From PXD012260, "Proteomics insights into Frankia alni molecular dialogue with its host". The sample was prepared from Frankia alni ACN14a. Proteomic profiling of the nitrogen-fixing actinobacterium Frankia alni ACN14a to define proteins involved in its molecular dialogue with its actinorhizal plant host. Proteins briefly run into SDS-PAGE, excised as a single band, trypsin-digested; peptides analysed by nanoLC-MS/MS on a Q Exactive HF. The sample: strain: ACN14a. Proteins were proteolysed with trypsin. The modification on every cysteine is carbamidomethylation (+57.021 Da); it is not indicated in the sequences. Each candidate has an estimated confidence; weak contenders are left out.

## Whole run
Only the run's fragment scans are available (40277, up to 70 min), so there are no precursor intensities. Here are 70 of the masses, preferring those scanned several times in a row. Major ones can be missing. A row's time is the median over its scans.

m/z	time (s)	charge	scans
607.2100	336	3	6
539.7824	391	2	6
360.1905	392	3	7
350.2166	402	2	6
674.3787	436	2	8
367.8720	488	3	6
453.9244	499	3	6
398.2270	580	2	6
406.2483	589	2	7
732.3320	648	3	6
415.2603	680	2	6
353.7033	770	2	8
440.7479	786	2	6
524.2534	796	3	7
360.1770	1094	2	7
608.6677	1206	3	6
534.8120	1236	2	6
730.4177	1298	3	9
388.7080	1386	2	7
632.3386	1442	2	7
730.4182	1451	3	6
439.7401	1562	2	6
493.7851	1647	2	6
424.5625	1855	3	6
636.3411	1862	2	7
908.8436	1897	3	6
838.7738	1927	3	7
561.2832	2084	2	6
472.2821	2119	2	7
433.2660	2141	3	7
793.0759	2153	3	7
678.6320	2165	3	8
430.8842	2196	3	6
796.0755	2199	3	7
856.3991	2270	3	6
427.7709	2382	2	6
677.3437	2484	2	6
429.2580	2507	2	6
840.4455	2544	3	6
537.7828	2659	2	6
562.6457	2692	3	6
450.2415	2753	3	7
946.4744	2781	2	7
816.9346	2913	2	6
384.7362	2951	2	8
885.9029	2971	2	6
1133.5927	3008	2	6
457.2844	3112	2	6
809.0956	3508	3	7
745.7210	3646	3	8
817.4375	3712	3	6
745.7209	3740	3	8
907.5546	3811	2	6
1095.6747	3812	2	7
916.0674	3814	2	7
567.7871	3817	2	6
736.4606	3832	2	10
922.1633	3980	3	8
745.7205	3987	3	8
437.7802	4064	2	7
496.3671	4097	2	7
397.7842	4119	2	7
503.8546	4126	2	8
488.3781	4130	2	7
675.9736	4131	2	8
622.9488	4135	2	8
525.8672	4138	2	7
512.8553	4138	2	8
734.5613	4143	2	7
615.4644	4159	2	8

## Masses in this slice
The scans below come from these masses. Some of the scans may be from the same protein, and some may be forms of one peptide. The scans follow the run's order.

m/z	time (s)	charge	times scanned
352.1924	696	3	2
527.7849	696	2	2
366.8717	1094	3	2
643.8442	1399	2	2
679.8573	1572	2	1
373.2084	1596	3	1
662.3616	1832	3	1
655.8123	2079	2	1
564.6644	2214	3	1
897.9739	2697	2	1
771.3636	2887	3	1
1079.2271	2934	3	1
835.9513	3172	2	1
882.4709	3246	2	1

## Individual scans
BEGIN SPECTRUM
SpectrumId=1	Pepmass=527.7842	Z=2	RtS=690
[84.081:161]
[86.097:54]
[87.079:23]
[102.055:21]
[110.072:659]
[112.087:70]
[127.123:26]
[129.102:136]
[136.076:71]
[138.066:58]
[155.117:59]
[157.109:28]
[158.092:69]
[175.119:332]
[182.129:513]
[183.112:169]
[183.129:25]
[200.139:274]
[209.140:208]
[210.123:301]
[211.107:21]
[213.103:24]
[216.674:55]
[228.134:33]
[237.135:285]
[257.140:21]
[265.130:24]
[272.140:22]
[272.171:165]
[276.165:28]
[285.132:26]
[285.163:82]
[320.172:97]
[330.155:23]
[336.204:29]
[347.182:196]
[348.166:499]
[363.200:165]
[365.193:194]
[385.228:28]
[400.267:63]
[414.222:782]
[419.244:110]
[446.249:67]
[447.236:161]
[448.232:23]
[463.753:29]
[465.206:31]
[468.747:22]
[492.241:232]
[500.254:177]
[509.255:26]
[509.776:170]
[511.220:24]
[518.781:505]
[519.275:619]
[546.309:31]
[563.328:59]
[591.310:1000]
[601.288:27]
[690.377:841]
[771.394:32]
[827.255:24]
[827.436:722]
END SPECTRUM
Peaks accounted for: 102.055 imm E, 110.072 imm H, 112.087 imm R-NH3, 157.109 y1-H2O, 158.092 y1-NH3, 175.119 y1, 200.139 a2, 209.140 internal VH-CO, 210.123 b2-H2O, 211.107 b2-NH3, 228.134 b2, 237.135 internal VH, 276.165 y2, 336.204 internal VHV, 347.182 b3-H2O, 348.166 b3-NH3, 363.200 y3, 365.193 b3, 414.222 y7²⁺, 446.249 b4-H2O, 447.236 b4-NH3, 463.753 y8²⁺, 492.241 y4, 518.781 prec-H2O²⁺, 519.275 prec-NH3²⁺, 563.328 b5, 591.310 y5, 690.377 y6, 827.436 y7
Top hit: QVHVVESTR 99%

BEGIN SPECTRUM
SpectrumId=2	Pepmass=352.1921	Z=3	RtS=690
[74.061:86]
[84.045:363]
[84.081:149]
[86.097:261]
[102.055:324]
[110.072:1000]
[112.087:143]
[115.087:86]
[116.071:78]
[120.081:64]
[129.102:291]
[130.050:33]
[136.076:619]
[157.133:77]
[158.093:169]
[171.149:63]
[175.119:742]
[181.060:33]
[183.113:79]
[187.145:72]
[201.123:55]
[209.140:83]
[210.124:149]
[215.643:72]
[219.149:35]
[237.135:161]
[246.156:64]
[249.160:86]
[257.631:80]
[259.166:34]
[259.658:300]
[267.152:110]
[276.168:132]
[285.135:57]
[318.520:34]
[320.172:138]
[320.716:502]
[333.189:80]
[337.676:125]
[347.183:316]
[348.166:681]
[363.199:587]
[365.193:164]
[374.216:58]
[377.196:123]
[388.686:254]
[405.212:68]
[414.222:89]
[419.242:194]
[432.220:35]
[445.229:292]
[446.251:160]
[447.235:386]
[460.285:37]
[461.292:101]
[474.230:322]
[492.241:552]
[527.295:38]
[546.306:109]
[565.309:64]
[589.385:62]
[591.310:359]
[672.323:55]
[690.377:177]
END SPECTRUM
Same neutral mass as scan 1, in a different charge state and at about the same time. Shared peaks include scan 1's b3, y1, y2, y3, y4, y5, y6 and y7²⁺.
Peaks accounted for: 74.061 imm T, 84.045 imm E-H2O, 102.055 imm E, 110.072 imm H, 112.087 imm R-NH3, 158.093 y1-NH3, 175.119 y1, 209.140 internal VH-CO, 210.124 b2-H2O, 237.135 internal VH, 276.168 y2, 347.183 b3-H2O, 348.166 b3-NH3, 363.199 y3, 365.193 b3, 405.212 y7-H2O²⁺, 414.222 y7²⁺, 432.220 b8-NH3²⁺, 446.251 b4-H2O, 447.235 b4-NH3, 474.230 y4-H2O, 492.241 y4, 546.306 b5-NH3, 591.310 y5, 690.377 y6
Top hit: QVHVVESTR 99%

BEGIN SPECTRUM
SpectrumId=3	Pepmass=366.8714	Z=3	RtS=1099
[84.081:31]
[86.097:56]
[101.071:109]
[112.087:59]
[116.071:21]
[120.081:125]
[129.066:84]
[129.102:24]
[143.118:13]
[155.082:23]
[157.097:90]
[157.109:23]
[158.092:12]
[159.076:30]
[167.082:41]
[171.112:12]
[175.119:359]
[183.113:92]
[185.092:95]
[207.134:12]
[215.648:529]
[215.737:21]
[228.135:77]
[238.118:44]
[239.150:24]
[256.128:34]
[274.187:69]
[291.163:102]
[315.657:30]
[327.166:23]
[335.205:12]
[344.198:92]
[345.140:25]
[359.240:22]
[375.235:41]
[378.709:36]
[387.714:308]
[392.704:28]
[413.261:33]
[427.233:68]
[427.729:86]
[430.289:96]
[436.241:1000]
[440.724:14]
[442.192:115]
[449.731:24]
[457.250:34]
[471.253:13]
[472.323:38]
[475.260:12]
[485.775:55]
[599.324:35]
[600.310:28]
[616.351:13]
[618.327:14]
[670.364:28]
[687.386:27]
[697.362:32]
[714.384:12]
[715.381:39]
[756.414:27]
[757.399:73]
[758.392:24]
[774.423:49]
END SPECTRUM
Peaks accounted for: 101.071 a2, 112.087 imm R-NH3, 129.066 b2, 143.118 internal AV-CO, 157.097 internal PS-CO, 157.109 y1-H2O, 158.092 y1-NH3, 159.076 internal SA, 167.082 internal PS-H2O, 171.112 internal AV, 175.119 y1, 185.092 internal PS, 207.134 y3-NH3²⁺, 215.648 y3²⁺, 228.135 b3, 238.118 internal PSA-H2O, 256.128 internal PSA, 291.163 y8³⁺, 327.166 internal PSAA, 344.198 y6²⁺, 345.140 internal SAAD, 378.709 y7-H2O²⁺, 387.714 y7²⁺, 413.261 y3-NH3, 427.233 y8-H2O²⁺, 427.729 y8-NH3²⁺, 430.289 y3, 436.241 y8²⁺, 442.192 internal PSAAD, 485.775 y9²⁺, 599.324 y5-NH3, 616.351 y5, 670.364 y6-NH3, 687.386 y6, 756.414 y7-H2O, 757.399 y7-NH3, 774.423 y7
Top hit: GAVPSAADVRR 99%

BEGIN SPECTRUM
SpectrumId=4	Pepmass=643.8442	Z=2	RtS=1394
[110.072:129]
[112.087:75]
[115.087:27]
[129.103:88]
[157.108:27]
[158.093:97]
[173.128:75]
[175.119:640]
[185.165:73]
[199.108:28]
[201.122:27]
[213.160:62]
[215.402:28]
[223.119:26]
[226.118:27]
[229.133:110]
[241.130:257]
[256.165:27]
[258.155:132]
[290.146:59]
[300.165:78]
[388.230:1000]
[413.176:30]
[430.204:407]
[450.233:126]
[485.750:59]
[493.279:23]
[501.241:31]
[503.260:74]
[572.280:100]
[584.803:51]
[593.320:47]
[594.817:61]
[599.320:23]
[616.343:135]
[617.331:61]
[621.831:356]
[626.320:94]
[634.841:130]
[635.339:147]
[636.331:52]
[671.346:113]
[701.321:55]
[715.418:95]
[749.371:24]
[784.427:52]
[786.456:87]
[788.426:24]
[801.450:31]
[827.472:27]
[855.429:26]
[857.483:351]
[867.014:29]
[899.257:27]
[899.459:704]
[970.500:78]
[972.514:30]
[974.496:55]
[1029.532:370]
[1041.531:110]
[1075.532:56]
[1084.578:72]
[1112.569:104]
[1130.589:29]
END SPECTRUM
Peaks accounted for: 112.087 imm R-NH3, 157.108 y1-H2O, 158.093 y1-NH3, 175.119 y1, 185.165 internal VL-CO, 213.160 internal VL, 229.133 y2-NH3, 241.130 b2-NH3, 258.155 b2, 300.165 y3-NH3, 388.230 y4, 413.176 b4-NH3, 430.204 b4, 450.233 b9²⁺, 485.750 b10²⁺, 501.241 b5, 503.260 y5, 572.280 b6, 584.803 y12-NH3²⁺, 593.320 y12²⁺, 599.320 y6-NH3, 616.343 y6, 634.841 prec-H2O²⁺, 635.339 prec-H2O²⁺ isotope, 671.346 b7, 715.418 y7, 784.427 b8, 786.456 y8, 857.483 y9, 899.459 b9, 970.500 b10, 972.514 y10, 1029.532 y11, 1041.531 b11, 1084.578 a12, 1112.569 b12
Top hit: TRGDAAVLDAAAR 99%

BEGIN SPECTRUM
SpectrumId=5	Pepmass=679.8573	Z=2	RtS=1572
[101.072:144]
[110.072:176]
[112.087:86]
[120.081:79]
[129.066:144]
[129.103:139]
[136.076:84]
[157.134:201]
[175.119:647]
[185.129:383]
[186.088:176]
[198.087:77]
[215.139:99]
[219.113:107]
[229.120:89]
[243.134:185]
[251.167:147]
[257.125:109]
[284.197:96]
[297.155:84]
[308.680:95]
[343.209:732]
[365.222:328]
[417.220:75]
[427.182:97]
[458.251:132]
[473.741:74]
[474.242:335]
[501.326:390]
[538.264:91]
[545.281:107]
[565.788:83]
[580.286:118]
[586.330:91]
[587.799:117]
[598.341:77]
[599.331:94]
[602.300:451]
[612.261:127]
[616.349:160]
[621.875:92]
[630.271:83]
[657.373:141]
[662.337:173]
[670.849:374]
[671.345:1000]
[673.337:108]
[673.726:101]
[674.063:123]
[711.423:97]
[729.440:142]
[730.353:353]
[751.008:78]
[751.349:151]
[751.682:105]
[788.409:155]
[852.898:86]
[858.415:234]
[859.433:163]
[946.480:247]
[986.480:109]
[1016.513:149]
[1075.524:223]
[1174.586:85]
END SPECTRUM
Peaks accounted for: 112.087 imm R-NH3, 157.134 a2, 175.119 y1, 185.129 b2, 229.120 internal VE, 284.197 b3, 343.209 y3, 473.741 y9²⁺, 538.264 y10²⁺, 586.330 y5, 587.799 y11²⁺, 657.373 y6, 670.849 prec-H2O²⁺, 671.345 prec-NH3²⁺, 788.409 y7, 946.480 y9, 1016.513 b10, 1075.524 y10, 1174.586 y11
Top hit: ALVESAMAKDPAR 99%

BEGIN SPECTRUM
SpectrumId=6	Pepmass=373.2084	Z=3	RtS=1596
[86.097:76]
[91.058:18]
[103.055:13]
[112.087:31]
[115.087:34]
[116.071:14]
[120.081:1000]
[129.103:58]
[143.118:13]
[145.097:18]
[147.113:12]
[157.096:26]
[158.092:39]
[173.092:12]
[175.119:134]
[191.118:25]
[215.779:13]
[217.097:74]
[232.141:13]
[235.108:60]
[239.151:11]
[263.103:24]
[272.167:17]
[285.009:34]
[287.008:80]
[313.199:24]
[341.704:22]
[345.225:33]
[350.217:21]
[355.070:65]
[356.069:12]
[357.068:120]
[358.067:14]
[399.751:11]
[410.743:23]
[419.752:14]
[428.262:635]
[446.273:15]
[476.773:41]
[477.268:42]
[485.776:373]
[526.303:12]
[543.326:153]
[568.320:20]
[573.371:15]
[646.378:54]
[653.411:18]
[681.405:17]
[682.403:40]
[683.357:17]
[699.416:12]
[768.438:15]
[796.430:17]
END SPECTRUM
Peaks accounted for: 86.097 imm L/I, 112.087 imm R-NH3, 120.081 imm F, 129.103 internal GV-CO, 157.096 internal GV, 158.092 y1-NH3, 175.119 y1, 235.108 a2, 263.103 b2, 272.167 y5²⁺, 313.199 internal GVR, 341.704 y6-NH3²⁺, 350.217 y6²⁺, 399.751 y7²⁺, 419.752 y8-NH3²⁺, 428.262 y8²⁺, 446.273 y4, 476.773 y9-H2O²⁺, 485.776 y9²⁺, 526.303 y5-NH3, 543.326 y5, 682.403 y6-NH3
Top hit: FDGVRPASLR 99%

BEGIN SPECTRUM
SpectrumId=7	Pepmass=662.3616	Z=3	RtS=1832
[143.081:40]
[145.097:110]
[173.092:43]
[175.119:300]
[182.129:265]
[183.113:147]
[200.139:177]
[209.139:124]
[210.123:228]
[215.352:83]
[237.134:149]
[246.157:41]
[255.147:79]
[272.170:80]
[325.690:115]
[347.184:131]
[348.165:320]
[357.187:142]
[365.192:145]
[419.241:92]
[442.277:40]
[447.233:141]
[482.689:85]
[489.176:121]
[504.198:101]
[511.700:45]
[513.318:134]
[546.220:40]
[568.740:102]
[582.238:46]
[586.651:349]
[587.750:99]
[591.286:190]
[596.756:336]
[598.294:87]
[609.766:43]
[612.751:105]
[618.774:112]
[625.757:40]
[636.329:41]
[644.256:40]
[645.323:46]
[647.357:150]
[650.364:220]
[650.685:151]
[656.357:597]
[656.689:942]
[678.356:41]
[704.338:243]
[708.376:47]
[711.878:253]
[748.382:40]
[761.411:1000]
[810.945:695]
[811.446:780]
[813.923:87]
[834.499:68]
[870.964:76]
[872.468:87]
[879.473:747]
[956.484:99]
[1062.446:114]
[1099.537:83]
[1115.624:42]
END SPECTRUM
Compared with scan 2, the neutral mass is about 930.51 Da heavier. The peaks in common include scan 2's b3 and y1. Shifted by that mass, divided by the ion's charge: that scan's y7²⁺ to 879.473 (y16²⁺ here).
Peaks accounted for: 175.119 y1, 200.139 a2, 209.139 internal VH-CO, 210.123 b2-H2O, 237.134 internal VH, 255.147 y2-NH3, 272.170 y2, 325.690 y6²⁺, 347.184 b3-H2O, 348.165 b3-NH3, 365.192 b3, 442.277 y4, 447.233 b4-NH3, 513.318 y5, 586.651 y16³⁺, 647.357 y12²⁺, 656.357 prec-H2O³⁺, 656.689 prec-NH3³⁺, 711.878 y13²⁺, 761.411 y14²⁺, 810.945 y15²⁺, 811.446 y15²⁺ isotope, 834.499 y8, 870.964 y16-NH3²⁺, 879.473 y16²⁺
Top hit: QVHVVESTRDALHAVAPR 99%

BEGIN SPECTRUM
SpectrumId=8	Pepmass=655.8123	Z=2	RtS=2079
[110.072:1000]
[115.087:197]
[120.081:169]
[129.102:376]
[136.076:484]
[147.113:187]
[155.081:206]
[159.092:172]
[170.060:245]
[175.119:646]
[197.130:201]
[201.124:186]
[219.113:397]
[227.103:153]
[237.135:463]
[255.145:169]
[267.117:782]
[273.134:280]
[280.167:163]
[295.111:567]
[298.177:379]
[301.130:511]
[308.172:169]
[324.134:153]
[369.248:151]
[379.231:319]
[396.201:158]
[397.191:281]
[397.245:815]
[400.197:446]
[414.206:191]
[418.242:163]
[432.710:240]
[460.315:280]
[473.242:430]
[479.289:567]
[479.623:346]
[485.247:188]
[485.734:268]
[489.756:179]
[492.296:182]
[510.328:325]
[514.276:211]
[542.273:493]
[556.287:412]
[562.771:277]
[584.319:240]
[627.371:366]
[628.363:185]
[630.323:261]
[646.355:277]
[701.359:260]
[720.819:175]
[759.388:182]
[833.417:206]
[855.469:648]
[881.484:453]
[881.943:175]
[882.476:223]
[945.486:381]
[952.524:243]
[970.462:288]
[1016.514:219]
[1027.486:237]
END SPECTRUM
Peaks accounted for: 159.092 imm W, 175.119 y1, 418.242 y4, 485.734 y10²⁺, 562.771 y12²⁺, 630.323 y6, 701.359 y7, 970.462 y10, 1027.486 y11
Top hit: WPGPGDAPDATAR 90%

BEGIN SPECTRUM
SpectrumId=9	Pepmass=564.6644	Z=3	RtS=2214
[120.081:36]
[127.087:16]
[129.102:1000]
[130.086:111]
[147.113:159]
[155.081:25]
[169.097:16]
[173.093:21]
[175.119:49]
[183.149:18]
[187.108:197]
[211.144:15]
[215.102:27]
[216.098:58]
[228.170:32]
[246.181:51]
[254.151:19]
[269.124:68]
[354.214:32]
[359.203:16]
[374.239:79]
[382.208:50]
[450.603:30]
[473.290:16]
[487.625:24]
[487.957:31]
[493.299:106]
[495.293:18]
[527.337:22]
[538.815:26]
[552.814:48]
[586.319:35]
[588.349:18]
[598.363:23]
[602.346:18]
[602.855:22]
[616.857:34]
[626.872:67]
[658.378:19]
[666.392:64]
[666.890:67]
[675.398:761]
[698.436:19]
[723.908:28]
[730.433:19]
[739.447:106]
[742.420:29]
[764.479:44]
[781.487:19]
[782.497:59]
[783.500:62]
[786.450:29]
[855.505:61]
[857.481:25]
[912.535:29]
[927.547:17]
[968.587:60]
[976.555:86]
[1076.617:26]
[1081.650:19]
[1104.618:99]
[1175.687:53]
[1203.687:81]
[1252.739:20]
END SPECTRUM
Peaks accounted for: 127.087 internal PG-CO, 129.102 y1-H2O, 130.086 y1-NH3, 147.113 y1, 155.081 internal PG, 187.108 a2, 215.102 b2, 228.170 y2-H2O, 246.181 y2, 269.124 internal PGN, 374.239 y4, 382.208 internal PGNL, 450.603 y13³⁺, 493.299 y14³⁺, 495.293 internal PGNLL, 586.319 y6, 598.363 y11²⁺, 626.872 y12²⁺, 666.392 y13-H2O²⁺, 666.890 y13-NH3²⁺, 675.398 y13²⁺, 723.908 b14²⁺, 739.447 y14²⁺, 742.420 y7, 855.505 y8, 968.587 y9, 1252.739 y12
Top hit: DVKPGNLLLRPDGAVK 99%

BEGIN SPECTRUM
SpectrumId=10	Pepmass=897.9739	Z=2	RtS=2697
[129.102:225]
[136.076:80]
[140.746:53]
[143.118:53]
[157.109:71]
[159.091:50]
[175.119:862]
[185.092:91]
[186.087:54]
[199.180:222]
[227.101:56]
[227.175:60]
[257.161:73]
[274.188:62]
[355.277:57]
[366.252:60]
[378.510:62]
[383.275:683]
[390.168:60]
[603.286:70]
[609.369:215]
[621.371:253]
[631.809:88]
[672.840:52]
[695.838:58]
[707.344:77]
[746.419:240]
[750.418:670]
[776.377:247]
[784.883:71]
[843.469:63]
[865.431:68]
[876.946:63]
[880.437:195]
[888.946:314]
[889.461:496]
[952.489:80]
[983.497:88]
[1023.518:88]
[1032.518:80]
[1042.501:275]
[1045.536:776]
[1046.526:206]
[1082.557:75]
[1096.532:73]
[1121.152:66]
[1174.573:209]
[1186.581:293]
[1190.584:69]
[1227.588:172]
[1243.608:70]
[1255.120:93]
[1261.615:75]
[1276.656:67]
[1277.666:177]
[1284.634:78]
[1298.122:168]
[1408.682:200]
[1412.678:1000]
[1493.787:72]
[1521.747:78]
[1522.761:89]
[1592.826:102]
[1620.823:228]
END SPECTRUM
Peaks accounted for: 136.076 imm Y, 157.109 y1-H2O, 175.119 y1, 199.180 a2, 227.101 internal PE, 227.175 b2, 257.161 y2-NH3, 274.188 y2, 355.277 a3, 366.252 b3-NH3, 383.275 b3, 390.168 internal PEY, 609.369 b5, 621.371 y5, 695.838 b12-H2O²⁺, 750.418 y6, 776.377 y13-NH3²⁺, 784.883 y13²⁺, 843.469 b7, 865.431 y7, 889.461 prec-NH3²⁺, 952.489 y8, 1023.518 y9, 1045.536 b9, 1174.573 b10, 1186.581 y10, 1243.608 b11-H2O, 1261.615 b11, 1408.682 b12, 1412.678 y12, 1521.747 b13, 1522.761 b13 isotope, 1592.826 a14, 1620.823 b14
Top hit: LLRPEYASDESFLVR 99%

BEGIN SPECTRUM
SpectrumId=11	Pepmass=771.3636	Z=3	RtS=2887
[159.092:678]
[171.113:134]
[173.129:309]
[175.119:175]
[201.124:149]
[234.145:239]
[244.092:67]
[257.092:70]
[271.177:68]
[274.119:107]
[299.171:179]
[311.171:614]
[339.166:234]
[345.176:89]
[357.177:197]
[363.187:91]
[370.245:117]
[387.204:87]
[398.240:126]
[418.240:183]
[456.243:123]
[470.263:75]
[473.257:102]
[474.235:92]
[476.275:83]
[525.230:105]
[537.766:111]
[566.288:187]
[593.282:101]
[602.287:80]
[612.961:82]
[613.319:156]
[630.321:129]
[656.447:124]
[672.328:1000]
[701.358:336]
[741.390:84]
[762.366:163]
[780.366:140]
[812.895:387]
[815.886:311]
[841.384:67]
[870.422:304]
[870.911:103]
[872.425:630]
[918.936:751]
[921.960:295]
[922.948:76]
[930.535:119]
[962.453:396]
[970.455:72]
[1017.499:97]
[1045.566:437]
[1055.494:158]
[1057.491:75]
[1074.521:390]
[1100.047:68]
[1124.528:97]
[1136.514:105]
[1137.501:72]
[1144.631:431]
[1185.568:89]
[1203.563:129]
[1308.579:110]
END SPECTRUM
Peaks accounted for: 159.092 imm W, 173.129 a2, 175.119 y1, 201.124 b2, 244.092 internal GDA, 387.204 b3, 418.240 y4, 474.235 b4, 630.321 y6, 701.358 y7, 762.366 y15²⁺, 812.895 y16²⁺, 918.936 y18²⁺, 962.453 y19²⁺, 970.455 y10, 1055.494 y20²⁺, 1124.528 y12
Top hit: SLWSPDTGRWPGPGDAPDATAR via the M+2 peak 90%

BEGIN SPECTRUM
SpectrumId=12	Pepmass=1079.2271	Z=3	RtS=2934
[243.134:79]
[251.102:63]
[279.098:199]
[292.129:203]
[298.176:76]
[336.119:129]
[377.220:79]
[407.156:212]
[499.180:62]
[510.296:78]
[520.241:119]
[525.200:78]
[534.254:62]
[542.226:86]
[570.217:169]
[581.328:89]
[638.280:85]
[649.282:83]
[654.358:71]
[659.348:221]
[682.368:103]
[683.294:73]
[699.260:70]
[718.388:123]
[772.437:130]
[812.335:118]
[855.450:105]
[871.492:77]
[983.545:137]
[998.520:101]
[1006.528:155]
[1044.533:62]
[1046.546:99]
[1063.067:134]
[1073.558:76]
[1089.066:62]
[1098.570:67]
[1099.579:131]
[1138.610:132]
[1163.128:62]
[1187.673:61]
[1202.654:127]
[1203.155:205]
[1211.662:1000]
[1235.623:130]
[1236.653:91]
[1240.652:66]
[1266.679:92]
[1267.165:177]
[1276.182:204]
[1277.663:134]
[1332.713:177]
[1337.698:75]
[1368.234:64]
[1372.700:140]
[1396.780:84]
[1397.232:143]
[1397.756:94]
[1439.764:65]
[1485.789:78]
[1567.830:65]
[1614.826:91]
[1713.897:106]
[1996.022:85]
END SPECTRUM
Peaks accounted for: 659.348 y7, 682.368 b7, 772.437 y8, 871.492 y9, 998.520 y20²⁺, 1044.533 b11, 1073.558 prec-NH3³⁺, 1240.652 b13, 1266.679 y13, 1277.663 y26²⁺, 1337.698 b14, 1485.789 y30²⁺, 1996.022 y20
Top hit: HAGAVFVGPHAPVPLGDYLAGSNHVLPTGGTAR 90%
Probably co-isolated: YDYGALEPSIIGQIVELHHDKHHATYVK (3+), giving 279.098 b2, 499.180 b4, 510.296 y4, 570.217 b5, 581.328 y5, 718.388 y6, 855.450 y7, 983.545 y8, 1098.570 y9, 1235.623 y10, 1614.826 y13

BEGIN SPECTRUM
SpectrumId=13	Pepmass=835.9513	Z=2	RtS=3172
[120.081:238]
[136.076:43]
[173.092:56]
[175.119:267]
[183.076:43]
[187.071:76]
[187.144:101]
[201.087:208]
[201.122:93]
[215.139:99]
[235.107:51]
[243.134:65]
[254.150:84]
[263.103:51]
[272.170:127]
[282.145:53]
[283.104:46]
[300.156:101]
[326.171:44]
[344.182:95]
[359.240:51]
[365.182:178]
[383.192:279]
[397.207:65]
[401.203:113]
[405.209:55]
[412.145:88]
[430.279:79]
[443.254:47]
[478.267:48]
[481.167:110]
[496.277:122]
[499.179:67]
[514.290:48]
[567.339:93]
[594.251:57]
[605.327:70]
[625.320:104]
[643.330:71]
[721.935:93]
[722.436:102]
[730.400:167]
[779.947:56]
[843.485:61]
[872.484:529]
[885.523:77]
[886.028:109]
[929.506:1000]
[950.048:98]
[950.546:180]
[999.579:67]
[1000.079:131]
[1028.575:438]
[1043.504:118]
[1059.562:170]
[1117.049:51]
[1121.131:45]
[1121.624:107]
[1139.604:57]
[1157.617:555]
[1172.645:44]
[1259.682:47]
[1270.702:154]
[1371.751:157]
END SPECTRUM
Peaks accounted for: 173.092 a2, 175.119 y1, 183.076 b2-H2O, 187.144 internal TI-CO, 201.087 b2, 201.122 internal VT, 215.139 internal TI, 243.134 internal IE, 254.150 internal VGP, 282.145 b3-H2O, 300.156 b3, 326.171 internal TIE-H2O, 344.182 internal TIE, 383.192 b4-H2O, 401.203 b4, 405.209 y3, 443.254 internal VTIE, 496.277 b5-H2O, 514.290 b5, 605.327 y5, 625.320 b6-H2O, 643.330 b6, 872.484 y8, 929.506 y9, 1028.575 y10, 1139.604 y11-H2O, 1157.617 y11, 1270.702 y12, 1371.751 y13
Top hit: EAVTIEVGPGLTVTER 99%

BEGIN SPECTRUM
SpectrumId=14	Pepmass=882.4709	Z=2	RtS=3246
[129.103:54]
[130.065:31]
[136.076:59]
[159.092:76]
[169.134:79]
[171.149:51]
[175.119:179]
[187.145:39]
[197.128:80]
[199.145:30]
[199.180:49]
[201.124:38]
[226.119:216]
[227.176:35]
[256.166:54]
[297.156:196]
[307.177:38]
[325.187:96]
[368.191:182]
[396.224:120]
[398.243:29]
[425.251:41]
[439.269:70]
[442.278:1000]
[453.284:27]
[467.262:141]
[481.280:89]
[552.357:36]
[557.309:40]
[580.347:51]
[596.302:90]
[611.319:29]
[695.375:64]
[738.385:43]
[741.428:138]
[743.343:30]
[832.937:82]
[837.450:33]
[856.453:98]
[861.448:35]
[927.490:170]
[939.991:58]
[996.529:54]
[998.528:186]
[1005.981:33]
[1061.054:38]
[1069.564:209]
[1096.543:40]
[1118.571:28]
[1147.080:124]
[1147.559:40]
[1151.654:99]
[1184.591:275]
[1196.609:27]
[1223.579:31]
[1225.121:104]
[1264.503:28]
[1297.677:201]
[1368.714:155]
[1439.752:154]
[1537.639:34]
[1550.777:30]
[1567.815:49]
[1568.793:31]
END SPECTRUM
Peaks accounted for: 169.134 a2, 175.119 y1, 197.128 b2, 226.119 internal PQ, 256.166 internal AAL, 297.156 internal PQA, 307.177 b3-H2O, 325.187 b3, 368.191 internal PQAA, 396.224 b4, 425.251 y4-NH3, 439.269 a5, 442.278 y4, 467.262 b5, 481.280 internal PQAAL, 557.309 y5, 580.347 b6, 596.302 internal PQAALD, 695.375 b7, 741.428 y7, 832.937 y17²⁺, 837.450 b9, 856.453 y8, 927.490 y9, 998.528 y10, 1069.564 y11, 1184.591 y12, 1297.677 y13, 1368.714 y14, 1439.752 y15, 1550.777 y16-NH3, 1567.815 y16
Top hit: VPQAALDAAADALDPAVR 99%

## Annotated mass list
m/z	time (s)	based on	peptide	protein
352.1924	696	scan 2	QVHVVESTR	hisD
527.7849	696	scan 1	QVHVVESTR	hisD
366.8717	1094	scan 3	GAVPSAADVRR	hisD
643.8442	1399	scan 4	TRGDAAVLDAAAR	hisD
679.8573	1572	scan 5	ALVESAMAKDPAR	pknA
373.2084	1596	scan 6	FDGVRPASLR	hisD
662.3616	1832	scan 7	QVHVVESTRDALHAVAPR	hisD
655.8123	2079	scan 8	WPGPGDAPDATAR	pknA
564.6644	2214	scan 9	DVKPGNLLLRPDGAVK	pknA
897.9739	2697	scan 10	LLRPEYASDESFLVR	pknA
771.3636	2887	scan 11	SLWSPDTGRWPGPGDAPDATAR via the M+2 peak	pknA
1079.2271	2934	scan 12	HAGAVFVGPHAPVPLGDYLAGSNHVLPTGGTAR	hisD
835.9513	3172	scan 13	EAVTIEVGPGLTVTER	hisD
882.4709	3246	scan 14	VPQAALDAAADALDPAVR	hisD

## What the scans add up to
- Scans 1, 2, 3, 4, 6, 7, 12, 13 and 14: 8 peptides of Histidinol dehydrogenase (hisD, Q0RFU6). These scans cover residues 9-19, 44-84, 104-119, 347-379 and 392-409 of its 431 residues.
- Scans 5, 8, 9, 10 and 11: 5 peptides of non-specific serine/threonine protein kinase (pknA, Q0RB11). These scans cover residues 59-73, 157-172, 263-275 and 293-314 of its 556 residues.